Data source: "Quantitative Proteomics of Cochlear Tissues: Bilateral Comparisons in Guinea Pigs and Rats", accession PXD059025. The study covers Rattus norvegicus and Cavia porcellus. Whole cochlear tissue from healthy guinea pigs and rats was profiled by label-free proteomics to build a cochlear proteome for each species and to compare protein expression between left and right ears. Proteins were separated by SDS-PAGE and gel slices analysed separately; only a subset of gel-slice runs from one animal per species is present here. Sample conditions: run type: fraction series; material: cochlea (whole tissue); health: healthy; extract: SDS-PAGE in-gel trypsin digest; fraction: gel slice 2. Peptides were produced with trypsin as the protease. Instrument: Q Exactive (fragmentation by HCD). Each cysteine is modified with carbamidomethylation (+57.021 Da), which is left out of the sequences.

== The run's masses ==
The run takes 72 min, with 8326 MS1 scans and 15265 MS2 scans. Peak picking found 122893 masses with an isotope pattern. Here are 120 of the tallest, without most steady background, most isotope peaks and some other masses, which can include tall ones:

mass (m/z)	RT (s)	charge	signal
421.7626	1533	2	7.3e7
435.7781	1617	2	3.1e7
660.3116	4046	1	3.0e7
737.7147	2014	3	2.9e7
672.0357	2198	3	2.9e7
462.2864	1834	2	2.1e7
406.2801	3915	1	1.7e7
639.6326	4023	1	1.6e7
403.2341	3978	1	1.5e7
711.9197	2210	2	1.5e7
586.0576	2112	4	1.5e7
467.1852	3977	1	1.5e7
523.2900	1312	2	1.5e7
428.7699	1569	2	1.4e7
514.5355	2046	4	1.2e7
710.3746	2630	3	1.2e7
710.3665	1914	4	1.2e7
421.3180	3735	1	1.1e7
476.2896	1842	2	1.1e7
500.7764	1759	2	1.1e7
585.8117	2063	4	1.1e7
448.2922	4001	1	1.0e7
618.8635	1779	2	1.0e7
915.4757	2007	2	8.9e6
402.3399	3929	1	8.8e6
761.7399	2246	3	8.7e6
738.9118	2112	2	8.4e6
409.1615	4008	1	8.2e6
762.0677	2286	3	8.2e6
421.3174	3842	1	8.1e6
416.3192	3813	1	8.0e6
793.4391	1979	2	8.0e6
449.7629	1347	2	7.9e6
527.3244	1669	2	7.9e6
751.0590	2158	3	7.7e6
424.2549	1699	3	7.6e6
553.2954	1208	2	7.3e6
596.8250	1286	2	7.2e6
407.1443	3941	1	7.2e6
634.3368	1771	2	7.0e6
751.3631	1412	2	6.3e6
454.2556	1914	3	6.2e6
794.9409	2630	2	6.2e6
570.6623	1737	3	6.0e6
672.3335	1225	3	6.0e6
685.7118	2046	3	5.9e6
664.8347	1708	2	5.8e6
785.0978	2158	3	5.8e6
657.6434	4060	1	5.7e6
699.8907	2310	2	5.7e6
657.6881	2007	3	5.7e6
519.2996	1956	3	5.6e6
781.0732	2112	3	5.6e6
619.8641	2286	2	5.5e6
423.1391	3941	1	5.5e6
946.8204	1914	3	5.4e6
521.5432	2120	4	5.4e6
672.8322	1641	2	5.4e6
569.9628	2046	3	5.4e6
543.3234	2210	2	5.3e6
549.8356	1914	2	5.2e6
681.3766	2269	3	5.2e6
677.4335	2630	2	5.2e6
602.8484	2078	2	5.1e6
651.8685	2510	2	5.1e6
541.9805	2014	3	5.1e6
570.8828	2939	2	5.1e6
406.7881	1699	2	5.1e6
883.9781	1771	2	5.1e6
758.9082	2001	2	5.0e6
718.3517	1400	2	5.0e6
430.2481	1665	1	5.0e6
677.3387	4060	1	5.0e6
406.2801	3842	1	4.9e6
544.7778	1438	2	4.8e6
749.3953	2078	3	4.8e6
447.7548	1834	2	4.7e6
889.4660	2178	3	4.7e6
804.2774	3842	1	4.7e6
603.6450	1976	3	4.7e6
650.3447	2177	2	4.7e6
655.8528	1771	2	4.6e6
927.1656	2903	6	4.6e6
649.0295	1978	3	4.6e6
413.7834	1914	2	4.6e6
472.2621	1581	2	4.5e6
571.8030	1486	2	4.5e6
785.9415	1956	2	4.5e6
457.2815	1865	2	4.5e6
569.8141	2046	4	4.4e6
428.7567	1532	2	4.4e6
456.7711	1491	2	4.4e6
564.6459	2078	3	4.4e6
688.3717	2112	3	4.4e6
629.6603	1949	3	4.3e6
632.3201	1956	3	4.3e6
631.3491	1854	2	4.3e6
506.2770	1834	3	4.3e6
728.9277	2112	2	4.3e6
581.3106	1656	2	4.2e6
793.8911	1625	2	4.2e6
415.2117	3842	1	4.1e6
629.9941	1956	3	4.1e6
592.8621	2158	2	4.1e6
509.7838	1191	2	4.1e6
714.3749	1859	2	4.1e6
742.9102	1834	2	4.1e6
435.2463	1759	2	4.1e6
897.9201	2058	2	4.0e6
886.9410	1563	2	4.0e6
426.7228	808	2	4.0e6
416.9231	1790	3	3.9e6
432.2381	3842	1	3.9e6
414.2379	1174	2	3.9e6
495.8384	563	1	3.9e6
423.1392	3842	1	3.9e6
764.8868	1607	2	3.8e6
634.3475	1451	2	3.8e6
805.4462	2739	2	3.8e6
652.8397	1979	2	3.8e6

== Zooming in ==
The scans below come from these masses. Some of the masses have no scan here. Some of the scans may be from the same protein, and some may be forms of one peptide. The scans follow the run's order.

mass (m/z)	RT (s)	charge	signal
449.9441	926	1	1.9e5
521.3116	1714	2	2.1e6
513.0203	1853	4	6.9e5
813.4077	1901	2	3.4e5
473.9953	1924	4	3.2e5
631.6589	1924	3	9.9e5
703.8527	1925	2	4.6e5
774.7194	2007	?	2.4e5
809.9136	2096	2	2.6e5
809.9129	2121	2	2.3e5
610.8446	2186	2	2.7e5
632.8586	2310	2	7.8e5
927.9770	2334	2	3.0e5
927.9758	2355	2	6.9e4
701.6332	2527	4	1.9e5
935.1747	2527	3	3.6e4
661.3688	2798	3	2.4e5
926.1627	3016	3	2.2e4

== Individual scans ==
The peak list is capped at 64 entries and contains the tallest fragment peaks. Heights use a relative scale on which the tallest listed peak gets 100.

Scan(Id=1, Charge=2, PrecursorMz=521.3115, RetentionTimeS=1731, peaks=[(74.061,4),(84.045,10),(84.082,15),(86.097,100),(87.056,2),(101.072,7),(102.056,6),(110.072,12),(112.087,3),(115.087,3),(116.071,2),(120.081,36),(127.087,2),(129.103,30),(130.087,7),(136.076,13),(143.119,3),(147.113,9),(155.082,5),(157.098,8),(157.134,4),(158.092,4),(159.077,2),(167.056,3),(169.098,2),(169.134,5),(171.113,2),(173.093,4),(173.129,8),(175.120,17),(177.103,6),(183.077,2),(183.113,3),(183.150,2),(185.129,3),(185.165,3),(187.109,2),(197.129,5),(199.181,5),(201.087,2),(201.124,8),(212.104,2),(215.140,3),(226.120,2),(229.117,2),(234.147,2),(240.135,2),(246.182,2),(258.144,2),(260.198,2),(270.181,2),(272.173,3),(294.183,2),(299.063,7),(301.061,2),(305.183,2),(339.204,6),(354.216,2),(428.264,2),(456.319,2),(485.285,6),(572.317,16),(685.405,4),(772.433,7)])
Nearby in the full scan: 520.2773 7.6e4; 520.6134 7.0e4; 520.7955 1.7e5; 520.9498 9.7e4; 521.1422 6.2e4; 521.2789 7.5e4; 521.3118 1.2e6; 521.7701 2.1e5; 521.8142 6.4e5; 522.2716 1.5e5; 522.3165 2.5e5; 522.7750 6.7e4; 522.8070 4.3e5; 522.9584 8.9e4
Assignment: GVISISGGPVR
Certainty: 0.99
Marked peaks: 86.10 imm L/I; 112.09 imm R-NH3; 127.09 int(GP-CO); 129.10 a2; 155.08 int(GP); 157.10 b2; 158.09 y1-NH3; 169.13 int(PV-CO); 173.13 int(IS-CO); 175.12 y1; 183.11 int(IS-H2O); 197.13 int(PV); 201.12 int(IS); 212.10 int(GGP); 240.14 int(ISG-H2O); 258.14 int(ISG); 270.18 b3; 339.20 b4-H2O; 354.22 y3-NH3; 428.26 y4; 485.29 y5; 572.32 y6; 685.41 y7; 772.43 y8

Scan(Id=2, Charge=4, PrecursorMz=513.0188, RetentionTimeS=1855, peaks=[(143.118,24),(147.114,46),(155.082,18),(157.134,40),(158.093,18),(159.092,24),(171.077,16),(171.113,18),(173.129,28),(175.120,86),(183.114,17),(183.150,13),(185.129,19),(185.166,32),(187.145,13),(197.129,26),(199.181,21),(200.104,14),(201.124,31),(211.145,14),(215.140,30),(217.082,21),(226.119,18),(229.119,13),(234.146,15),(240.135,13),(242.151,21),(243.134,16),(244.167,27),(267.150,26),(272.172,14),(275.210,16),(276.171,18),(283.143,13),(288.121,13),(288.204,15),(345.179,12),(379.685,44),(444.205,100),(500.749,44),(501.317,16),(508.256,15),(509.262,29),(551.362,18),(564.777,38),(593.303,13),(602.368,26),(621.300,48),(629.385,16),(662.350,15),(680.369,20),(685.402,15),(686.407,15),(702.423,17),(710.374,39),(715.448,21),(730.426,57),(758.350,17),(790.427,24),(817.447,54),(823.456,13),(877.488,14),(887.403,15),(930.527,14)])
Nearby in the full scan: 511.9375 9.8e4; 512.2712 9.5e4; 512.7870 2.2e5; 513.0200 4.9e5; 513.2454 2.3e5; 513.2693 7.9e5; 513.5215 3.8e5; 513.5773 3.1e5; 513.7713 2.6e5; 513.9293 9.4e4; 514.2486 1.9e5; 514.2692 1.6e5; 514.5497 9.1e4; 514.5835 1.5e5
Assignment: RFSTEHELQQLEEFKK
Certainty: 0.99
Marked peaks: 147.11 y1; 275.21 y2; 379.69 b6++; 444.21 b7++; 500.75 b8++; 508.26 int(HELQ); 564.78 b9++; 593.30 a5; 621.30 b5; 662.35 y5-H2O; 680.37 y5; 887.40 b7

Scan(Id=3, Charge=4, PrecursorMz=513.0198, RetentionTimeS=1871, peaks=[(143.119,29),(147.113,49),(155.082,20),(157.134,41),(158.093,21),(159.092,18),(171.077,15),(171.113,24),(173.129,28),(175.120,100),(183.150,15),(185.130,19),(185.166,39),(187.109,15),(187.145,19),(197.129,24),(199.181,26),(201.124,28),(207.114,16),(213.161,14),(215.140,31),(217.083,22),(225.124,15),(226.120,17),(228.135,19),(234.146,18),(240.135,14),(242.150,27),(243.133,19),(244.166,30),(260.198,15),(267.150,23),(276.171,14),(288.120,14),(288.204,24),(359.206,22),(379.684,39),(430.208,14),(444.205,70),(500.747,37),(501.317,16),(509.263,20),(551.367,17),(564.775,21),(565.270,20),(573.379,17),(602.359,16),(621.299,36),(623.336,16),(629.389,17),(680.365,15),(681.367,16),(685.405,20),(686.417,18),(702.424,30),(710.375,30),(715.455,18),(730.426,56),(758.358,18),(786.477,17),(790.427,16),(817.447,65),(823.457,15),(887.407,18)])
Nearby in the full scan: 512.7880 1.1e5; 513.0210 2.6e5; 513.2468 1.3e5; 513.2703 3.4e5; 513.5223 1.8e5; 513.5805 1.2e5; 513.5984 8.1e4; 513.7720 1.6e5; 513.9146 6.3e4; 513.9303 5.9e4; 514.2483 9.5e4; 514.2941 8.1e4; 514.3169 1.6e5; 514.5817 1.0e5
Same precursor as scan 2 and at about the same time. The peaks in common include scan 2's b5, b6++, b7, b7++, b8++, b9++, y1 and y5.
Assignment: RFSTEHELQQLEEFKK
Certainty: 0.90
Marked peaks: 147.11 y1; 379.68 b6++; 444.21 b7++; 500.75 b8++; 564.78 b9++; 621.30 b5; 680.37 y5; 758.36 b6; 887.41 b7

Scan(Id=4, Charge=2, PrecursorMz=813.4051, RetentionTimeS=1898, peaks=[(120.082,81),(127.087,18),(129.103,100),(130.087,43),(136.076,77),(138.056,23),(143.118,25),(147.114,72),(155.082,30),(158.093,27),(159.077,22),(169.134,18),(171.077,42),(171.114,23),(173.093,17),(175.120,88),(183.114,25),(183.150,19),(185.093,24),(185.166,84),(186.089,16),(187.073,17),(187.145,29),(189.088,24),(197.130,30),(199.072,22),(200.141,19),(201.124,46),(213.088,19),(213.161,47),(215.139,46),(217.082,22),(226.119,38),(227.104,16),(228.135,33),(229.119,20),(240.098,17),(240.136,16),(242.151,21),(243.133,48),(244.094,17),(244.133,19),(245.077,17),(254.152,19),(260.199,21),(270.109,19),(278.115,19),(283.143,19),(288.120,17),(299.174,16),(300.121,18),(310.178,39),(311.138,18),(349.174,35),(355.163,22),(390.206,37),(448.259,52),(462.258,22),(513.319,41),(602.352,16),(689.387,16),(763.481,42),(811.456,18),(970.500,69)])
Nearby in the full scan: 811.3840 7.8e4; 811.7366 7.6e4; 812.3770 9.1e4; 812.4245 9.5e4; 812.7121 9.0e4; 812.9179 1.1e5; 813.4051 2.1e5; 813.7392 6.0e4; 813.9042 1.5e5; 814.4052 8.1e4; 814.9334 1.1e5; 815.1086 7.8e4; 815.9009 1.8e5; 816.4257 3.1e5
Assignment: VLTSEDEYNLLSDK
Certainty: 0.90
Marked peaks: 129.10 y1-H2O; 130.09 y1-NH3; 136.08 imm Y; 147.11 y1; 185.17 a2; 213.16 b2; 244.13 y2-H2O; 349.17 y3; 462.26 y4; 689.39 y6

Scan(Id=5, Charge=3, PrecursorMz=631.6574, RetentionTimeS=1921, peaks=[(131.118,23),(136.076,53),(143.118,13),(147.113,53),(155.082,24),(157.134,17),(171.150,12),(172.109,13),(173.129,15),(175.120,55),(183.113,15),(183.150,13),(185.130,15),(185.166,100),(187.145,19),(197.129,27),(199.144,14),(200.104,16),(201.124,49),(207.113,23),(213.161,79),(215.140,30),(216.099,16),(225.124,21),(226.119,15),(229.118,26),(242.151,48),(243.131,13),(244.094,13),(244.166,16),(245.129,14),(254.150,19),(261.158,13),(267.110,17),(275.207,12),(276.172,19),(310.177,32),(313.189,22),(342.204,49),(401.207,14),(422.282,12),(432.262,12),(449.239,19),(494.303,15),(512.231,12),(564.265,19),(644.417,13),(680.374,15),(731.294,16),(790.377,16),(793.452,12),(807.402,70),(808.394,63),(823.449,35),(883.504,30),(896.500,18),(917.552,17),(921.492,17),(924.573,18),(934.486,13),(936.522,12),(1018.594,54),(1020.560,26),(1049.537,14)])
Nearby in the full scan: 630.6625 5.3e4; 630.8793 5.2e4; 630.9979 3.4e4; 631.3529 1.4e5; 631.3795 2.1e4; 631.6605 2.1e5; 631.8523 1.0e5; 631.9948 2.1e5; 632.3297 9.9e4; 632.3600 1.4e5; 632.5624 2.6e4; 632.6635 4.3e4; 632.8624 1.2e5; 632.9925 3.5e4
Compared with scan 2, the neutral mass is about 156.10 Da lighter. The peaks in common include that scan's y1, y2 and y5. Moved by the same mass: that scan's b7 to 731.29 (b6 here).
Assignment: FSTEHELQQLEEFKK
Certainty: 0.90
Marked peaks: 147.11 y1; 207.11 a2; 275.21 y2; 422.28 y3; 680.37 y5; 731.29 b6; 793.45 y6; 921.49 y7
Looks chimeric with: IVEIPFNSTNK [z=2] - 213.16 b2; 261.16 y2; 342.20 b3; 449.24 y4; 807.40 y7; 1049.54 y9

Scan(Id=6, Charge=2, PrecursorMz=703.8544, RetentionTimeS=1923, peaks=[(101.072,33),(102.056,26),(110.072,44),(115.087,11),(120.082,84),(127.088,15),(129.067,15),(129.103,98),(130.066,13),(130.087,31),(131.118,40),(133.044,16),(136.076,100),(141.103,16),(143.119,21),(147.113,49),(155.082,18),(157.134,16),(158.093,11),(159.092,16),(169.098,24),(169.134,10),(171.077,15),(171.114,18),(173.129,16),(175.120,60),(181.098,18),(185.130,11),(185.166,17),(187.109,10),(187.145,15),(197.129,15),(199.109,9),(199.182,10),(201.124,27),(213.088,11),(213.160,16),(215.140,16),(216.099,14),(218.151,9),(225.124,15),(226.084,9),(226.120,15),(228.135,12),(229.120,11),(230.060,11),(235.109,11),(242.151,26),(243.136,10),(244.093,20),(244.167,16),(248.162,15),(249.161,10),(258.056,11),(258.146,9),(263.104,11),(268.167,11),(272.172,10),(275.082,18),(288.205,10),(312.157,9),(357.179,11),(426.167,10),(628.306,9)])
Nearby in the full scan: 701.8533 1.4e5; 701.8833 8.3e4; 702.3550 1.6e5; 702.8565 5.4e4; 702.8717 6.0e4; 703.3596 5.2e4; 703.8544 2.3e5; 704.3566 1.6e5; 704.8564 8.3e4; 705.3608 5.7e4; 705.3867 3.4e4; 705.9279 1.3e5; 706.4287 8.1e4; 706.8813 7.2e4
Assignment: LQDFYIDTYTK
Certainty: 0.90
Marked peaks: 101.07 imm Q; 120.08 imm F; 129.10 y1-H2O; 130.09 y1-NH3; 136.08 imm Y; 147.11 y1; 225.12 b2-NH3; 242.15 b2; 248.16 y2; 357.18 b3; 426.17 int(DFY)

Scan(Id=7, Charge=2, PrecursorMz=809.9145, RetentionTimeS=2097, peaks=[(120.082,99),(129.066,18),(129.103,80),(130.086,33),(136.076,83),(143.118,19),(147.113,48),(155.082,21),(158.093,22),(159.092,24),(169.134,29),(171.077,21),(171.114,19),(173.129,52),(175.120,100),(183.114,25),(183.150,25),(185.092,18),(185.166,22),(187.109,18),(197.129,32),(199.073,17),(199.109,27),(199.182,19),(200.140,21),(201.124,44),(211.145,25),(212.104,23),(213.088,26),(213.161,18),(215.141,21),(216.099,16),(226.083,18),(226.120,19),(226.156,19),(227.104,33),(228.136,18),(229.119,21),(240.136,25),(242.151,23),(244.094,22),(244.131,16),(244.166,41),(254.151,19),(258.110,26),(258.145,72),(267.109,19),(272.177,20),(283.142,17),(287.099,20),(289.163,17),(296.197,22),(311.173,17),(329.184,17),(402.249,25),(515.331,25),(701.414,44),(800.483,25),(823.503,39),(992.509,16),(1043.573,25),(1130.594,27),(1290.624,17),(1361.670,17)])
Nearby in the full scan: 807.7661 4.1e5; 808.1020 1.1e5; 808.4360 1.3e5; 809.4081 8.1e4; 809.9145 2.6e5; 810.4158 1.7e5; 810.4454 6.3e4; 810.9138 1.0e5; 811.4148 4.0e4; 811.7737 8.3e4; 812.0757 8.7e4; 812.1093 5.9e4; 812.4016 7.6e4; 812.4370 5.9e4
Assignment: SGLACSNEVWILNR
Certainty: 0.99
Marked peaks: 158.09 y1-NH3; 159.09 imm W; 175.12 y1; 240.14 b3-H2O; 242.15 int(GLA); 258.15 b3; 289.16 y2; 311.17 b4-H2O; 329.18 b4; 402.25 y3; 515.33 y4; 701.41 y5; 800.48 y6; 1043.57 y8; 1130.59 y9; 1290.62 y10; 1361.67 y11

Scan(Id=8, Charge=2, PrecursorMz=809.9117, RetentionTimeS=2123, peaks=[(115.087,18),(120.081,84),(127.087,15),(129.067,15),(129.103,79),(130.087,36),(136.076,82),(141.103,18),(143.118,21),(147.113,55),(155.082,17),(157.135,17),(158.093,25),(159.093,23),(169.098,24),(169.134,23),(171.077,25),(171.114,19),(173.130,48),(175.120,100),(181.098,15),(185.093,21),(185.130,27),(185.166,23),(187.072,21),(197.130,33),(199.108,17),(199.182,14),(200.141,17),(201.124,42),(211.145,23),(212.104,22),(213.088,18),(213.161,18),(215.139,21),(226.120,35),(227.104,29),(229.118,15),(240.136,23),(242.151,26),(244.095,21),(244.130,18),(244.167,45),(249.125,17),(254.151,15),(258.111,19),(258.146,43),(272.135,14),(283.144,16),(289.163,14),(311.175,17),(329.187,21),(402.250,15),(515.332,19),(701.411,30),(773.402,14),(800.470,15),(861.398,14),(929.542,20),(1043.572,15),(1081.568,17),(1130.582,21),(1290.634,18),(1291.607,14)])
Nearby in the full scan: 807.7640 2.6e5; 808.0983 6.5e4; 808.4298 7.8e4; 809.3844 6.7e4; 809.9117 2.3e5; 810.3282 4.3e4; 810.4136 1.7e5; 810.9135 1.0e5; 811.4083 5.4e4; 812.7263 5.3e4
The same precursor as scan 7 and at about the same time. Shared peaks include scan 7's b4, y1, y2, y3, y4, y5, y8 and y10.
Assignment: SGLACSNEVWILNR
Certainty: 0.99
Marked peaks: 158.09 y1-NH3; 159.09 imm W; 175.12 y1; 240.14 b3-H2O; 242.15 int(GLA); 258.15 b3; 272.14 y2-NH3; 289.16 y2; 311.18 b4-H2O; 329.19 b4; 402.25 y3; 515.33 y4; 701.41 y5; 1043.57 y8; 1290.63 y10

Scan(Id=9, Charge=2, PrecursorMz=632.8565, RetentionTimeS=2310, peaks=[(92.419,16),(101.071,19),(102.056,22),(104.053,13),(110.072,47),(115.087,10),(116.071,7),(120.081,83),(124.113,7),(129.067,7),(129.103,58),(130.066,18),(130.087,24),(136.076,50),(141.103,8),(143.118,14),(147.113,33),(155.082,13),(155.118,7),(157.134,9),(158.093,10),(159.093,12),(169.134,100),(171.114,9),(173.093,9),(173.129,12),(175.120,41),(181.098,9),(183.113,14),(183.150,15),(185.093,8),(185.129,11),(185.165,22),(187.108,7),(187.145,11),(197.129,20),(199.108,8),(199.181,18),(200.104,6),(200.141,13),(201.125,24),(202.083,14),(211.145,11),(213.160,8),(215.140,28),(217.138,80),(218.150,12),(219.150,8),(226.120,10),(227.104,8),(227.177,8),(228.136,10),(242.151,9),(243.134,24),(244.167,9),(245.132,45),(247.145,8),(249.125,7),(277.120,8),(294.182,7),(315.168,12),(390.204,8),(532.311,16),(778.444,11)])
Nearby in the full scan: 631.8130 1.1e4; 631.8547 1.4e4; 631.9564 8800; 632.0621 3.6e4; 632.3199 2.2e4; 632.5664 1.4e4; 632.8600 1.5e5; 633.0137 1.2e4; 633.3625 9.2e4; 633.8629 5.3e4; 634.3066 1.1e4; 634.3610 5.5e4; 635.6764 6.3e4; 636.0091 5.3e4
Assignment: LMLEFVSNIAK
Certainty: 0.99
Marked peaks: 102.06 imm E; 104.05 imm M; 120.08 imm F; 129.10 y1-H2O; 130.09 y1-NH3; 147.11 y1; 200.14 y2-H2O; 201.13 y2-NH3; 217.14 a2; 218.15 y2; 245.13 b2; 315.17 int(SNI); 390.20 int(LEF); 532.31 y5; 778.44 y7

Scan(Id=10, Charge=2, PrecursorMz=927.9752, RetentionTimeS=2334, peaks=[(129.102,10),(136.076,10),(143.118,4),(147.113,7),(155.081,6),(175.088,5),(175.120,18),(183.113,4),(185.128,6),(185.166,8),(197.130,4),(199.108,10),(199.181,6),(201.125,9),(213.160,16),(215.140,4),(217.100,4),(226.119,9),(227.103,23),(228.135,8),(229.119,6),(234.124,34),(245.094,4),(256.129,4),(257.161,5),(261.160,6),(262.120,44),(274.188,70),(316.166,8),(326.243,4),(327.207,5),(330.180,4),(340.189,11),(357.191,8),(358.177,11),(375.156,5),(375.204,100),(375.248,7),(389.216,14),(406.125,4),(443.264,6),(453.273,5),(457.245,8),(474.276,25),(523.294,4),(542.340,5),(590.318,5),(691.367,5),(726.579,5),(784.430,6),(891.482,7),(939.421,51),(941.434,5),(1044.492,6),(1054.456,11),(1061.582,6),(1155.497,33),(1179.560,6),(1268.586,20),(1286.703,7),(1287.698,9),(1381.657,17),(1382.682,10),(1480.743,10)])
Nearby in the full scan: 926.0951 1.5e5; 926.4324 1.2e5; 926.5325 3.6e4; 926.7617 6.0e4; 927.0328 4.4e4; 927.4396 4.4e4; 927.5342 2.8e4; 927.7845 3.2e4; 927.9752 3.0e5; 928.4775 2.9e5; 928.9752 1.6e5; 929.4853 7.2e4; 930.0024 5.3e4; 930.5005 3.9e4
Assignment: NFLVIITDGQSYDDVR
Certainty: 0.99
Marked peaks: 136.08 imm Y; 175.12 y1; 185.17 int(LV-CO); 197.13 int(IT-H2O); 213.16 int(LV); 215.14 int(IT); 234.12 a2; 245.09 b2-NH3; 257.16 y2-NH3; 261.16 int(FL); 262.12 b2; 274.19 y2; 326.24 int(LVI); 357.19 b3-H2O; 358.18 b3-NH3; 375.20 b3; 389.22 y3; 457.25 b4-NH3; 474.28 b4; 939.42 y8; 1054.46 y9; 1155.50 y10; 1268.59 y11; 1381.66 y12; 1480.74 y13

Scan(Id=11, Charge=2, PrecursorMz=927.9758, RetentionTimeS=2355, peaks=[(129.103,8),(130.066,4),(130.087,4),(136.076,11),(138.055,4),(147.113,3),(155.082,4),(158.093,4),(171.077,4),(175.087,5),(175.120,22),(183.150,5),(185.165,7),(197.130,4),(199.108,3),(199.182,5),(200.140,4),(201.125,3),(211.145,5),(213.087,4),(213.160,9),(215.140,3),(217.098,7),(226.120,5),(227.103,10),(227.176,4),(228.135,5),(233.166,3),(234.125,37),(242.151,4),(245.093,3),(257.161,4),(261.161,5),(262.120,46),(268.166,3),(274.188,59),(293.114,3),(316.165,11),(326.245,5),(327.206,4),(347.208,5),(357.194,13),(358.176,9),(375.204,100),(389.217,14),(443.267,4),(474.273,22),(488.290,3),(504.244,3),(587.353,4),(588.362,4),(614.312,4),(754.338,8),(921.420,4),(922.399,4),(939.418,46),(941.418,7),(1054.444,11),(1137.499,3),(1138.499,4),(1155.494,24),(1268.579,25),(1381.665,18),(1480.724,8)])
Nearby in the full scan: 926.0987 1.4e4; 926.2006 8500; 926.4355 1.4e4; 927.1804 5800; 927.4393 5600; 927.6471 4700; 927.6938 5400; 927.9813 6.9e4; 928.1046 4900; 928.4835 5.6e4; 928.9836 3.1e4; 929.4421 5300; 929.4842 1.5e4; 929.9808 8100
The same precursor as scan 10 and at about the same time. Recurring here: that scan's y2, y3, y8, y9, y10, y11, y12 and y13.
Assignment: NFLVIITDGQSYDDVR
Certainty: 0.99
Marked peaks: 136.08 imm Y; 158.09 y1-NH3; 175.12 y1; 185.17 int(LV-CO); 197.13 int(IT-H2O); 199.18 int(II-CO); 213.16 int(LV); 215.14 int(IT); 227.18 int(II); 233.17 int(FL-CO); 234.13 a2; 245.09 b2-NH3; 257.16 y2-NH3; 261.16 int(FL); 262.12 b2; 274.19 y2; 326.25 int(LVI); 347.21 a3; 357.19 b3-H2O; 358.18 b3-NH3; 375.20 b3; 389.22 y3; 474.27 b4; 504.24 y4; 587.35 b5; 754.34 y6; 922.40 y8-NH3; 939.42 y8; 1054.44 y9; 1155.49 y10; 1268.58 y11; 1381.67 y12; 1480.72 y13

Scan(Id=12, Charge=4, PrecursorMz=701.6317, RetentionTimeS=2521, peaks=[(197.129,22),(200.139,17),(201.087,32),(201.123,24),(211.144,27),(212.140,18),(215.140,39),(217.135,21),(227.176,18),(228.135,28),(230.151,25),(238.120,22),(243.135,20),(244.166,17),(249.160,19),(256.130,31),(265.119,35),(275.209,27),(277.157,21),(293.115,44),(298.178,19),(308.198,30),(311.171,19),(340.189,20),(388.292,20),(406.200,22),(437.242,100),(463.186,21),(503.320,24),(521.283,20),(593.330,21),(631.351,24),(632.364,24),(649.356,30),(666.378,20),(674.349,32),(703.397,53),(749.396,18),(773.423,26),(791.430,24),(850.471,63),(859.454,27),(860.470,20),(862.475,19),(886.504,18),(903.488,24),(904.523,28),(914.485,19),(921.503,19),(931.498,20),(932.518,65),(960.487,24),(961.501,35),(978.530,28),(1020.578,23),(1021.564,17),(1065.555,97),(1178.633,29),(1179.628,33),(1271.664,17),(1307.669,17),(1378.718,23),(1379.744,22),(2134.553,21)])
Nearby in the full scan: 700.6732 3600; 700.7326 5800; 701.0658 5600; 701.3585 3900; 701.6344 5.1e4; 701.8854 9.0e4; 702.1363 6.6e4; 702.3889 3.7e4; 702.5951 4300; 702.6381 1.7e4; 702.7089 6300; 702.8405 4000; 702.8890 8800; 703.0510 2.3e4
Assignment: TKPPLEPGTVLYEAEISQFAEDIKK
Certainty: 0.99
Marked peaks: 212.14 b2-H2O; 230.15 b2; 238.12 int(PGT-H2O); 256.13 int(PGT); 275.21 y2; 308.20 int(PPL); 340.19 int(PLE); 388.29 y3; 406.20 int(LYE); 437.24 int(PPLE); 463.19 int(FAED); 503.32 y4; 632.36 y5; 649.36 b6-NH3; 666.38 b6; 703.40 y6; 850.47 y7; 903.49 b9-H2O; 921.50 b9; 961.50 y8-NH3; 978.53 y8; 1020.58 b10; 1065.56 y9; 1178.63 y10; 1179.63 y10 13C; 1307.67 y11; 1378.72 y12

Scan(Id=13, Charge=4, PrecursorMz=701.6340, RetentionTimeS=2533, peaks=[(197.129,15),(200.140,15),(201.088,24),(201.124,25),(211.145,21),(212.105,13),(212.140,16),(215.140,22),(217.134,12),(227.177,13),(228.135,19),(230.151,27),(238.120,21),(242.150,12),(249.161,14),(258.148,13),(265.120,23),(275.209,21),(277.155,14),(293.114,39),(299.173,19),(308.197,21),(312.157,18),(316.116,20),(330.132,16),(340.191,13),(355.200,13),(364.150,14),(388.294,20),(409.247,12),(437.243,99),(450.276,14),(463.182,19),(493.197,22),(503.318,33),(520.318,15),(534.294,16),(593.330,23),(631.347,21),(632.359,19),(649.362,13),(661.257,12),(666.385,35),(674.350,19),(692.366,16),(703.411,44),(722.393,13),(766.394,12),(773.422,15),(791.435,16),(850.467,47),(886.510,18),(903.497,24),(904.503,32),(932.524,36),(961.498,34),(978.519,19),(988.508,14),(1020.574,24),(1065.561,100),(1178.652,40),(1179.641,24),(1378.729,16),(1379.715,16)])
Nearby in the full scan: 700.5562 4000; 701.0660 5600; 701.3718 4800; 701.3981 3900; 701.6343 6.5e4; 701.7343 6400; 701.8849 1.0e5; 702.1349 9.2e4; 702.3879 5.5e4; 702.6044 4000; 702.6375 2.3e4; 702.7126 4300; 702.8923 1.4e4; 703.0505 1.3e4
The same precursor as scan 12 and at about the same time. Shared peaks include that scan's y3, y4, y5, y7, y8, y9, y10 and y12.
Assignment: TKPPLEPGTVLYEAEISQFAEDIKK
Certainty: 0.99
Marked peaks: 212.14 b2-H2O; 230.15 b2; 258.15 int(GTV); 275.21 y2; 308.20 int(PPL); 316.12 int(AED); 330.13 int(EAE); 355.20 int(PGTV); 364.15 int(YEA); 388.29 y3; 437.24 int(PPLE); 463.18 int(FAED); 493.20 int(YEAE); 503.32 y4; 520.32 b5-NH3; 534.29 int(PPLEP); 631.35 int(PGTVLY); 632.36 y5; 649.36 b6-NH3; 666.39 b6; 850.47 y7; 903.50 b9-H2O; 961.50 y8-NH3; 978.52 y8; 1020.57 b10; 1065.56 y9; 1178.65 y10; 1378.73 y12

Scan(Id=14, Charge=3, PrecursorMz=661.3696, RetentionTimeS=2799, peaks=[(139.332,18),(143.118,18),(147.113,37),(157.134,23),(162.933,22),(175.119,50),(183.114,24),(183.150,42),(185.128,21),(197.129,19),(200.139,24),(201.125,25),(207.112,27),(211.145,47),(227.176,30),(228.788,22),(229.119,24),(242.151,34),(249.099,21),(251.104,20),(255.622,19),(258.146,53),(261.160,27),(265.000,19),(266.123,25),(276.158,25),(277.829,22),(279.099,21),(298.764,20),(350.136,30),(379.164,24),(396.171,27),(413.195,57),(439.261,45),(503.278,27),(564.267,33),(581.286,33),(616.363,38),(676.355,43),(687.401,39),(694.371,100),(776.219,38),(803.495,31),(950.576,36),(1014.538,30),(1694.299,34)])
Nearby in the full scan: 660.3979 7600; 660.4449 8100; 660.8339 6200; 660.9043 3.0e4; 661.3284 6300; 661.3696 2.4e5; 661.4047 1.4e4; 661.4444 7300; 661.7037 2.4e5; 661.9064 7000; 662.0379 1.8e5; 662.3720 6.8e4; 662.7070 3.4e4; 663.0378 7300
Assignment: QHFPALPLLDYALQVEK
Certainty: 0.99
Marked peaks: 147.11 y1; 157.13 int(AL-CO); 183.15 int(LP-CO); 185.13 int(AL); 201.13 int(LD-CO); 211.15 int(LP); 227.18 int(LL); 229.12 int(LD); 242.15 int(LQ); 249.10 b2-NH3; 251.10 int(DY-CO); 255.62 b4++; 258.15 y2-H2O; 266.12 b2; 276.16 y2; 279.10 int(DY); 350.14 int(DYA); 396.17 b3-NH3; 413.20 b3; 503.28 y4; 564.27 b5-NH3; 581.29 b5; 616.36 y5; 676.36 b6-H2O; 687.40 y6; 694.37 b6

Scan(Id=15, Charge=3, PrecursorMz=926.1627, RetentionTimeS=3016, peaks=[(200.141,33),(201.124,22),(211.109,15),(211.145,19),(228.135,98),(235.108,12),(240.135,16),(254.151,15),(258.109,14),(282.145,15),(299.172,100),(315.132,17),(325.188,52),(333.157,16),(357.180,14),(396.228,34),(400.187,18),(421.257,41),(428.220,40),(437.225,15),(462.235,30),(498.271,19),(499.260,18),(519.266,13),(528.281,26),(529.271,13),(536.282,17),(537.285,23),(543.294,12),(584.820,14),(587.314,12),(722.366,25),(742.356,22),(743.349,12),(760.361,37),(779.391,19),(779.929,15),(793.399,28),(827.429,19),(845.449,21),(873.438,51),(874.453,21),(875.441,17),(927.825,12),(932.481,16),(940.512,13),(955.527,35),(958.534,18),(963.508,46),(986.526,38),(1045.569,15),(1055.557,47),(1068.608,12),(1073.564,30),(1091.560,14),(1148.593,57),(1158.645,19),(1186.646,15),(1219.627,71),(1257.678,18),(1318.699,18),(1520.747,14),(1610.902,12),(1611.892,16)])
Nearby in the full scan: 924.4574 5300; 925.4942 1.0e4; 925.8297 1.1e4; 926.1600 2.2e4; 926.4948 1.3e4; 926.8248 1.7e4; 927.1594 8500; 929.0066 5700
Assignment: RQDATSTIISIASNVAGQGLAWDFVR
Certainty: 0.99
Marked peaks: 201.12 int(IS); 228.14 int(VAG); 299.17 int(QGL); 315.13 int(QDA); 400.19 b3; 421.26 y3; 428.22 b8-H2O++; 437.23 b8++; 519.27 y4-NH3; 528.28 b10-H2O++; 536.28 y4; 537.29 b10++; 584.82 b11-H2O++; 722.37 y5; 742.36 b7-H2O; 760.36 b7; 793.40 y6; 845.45 a8; 873.44 b8; 958.53 a9; 963.51 y8; 986.53 b9; 1045.57 a10; 1055.56 b10-H2O; 1073.56 b10; 1091.56 y9; 1148.59 y10; 1158.65 a11; 1186.65 b11; 1219.63 y11; 1257.68 b12; 1318.70 y12

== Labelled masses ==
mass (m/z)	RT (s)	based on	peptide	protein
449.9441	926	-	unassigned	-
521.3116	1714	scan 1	GVISISGGPVR	COCH
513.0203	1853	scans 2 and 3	RFSTEHELQQLEEFKK	ANPEP
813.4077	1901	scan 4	VLTSEDEYNLLSDK	Niban apoptosis regulator 1 (H0VH41)
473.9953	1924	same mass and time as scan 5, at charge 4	FSTEHELQQLEEFKK	ANPEP
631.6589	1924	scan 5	FSTEHELQQLEEFKK	ANPEP
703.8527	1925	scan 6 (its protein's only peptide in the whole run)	LQDFYIDTYTK	CD9 (rests on one peptide)
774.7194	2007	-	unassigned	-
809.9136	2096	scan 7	SGLACSNEVWILNR	ANPEP
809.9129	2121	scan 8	SGLACSNEVWILNR	ANPEP
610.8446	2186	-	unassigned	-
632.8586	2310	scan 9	LMLEFVSNIAK	COCH
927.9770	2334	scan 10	NFLVIITDGQSYDDVR	COCH
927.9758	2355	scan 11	NFLVIITDGQSYDDVR	COCH
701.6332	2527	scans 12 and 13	TKPPLEPGTVLYEAEISQFAEDIKK	Niban apoptosis regulator 1 (H0VH41)
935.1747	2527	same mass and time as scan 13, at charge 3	TKPPLEPGTVLYEAEISQFAEDIKK	Niban apoptosis regulator 1 (H0VH41)
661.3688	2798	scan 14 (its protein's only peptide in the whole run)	QHFPALPLLDYALQVEK	ACLY (rests on one peptide)
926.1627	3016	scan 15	RQDATSTIISIASNVAGQGLAWDFVR	ANPEP

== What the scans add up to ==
- Scans 1, 9, 10 and 11: 3 peptides of Cochlin (COCH, P84552, Cavia porcellus). These scans cover residues 81-91, 385-395 and 468-483 of its 550 residues.
- Scans 2, 3, 5, 7, 8 and 15: 4 peptides of Aminopeptidase (ANPEP, H0UYQ6, Cavia porcellus). These scans cover residues 831-844, 857-882 and 909-924 of its 968 residues.
- Scans 4, 12 and 13: 2 peptides of Niban apoptosis regulator 1 (H0VH41, Cavia porcellus). These scans cover residues 37-61 and 101-114 of its 240 residues.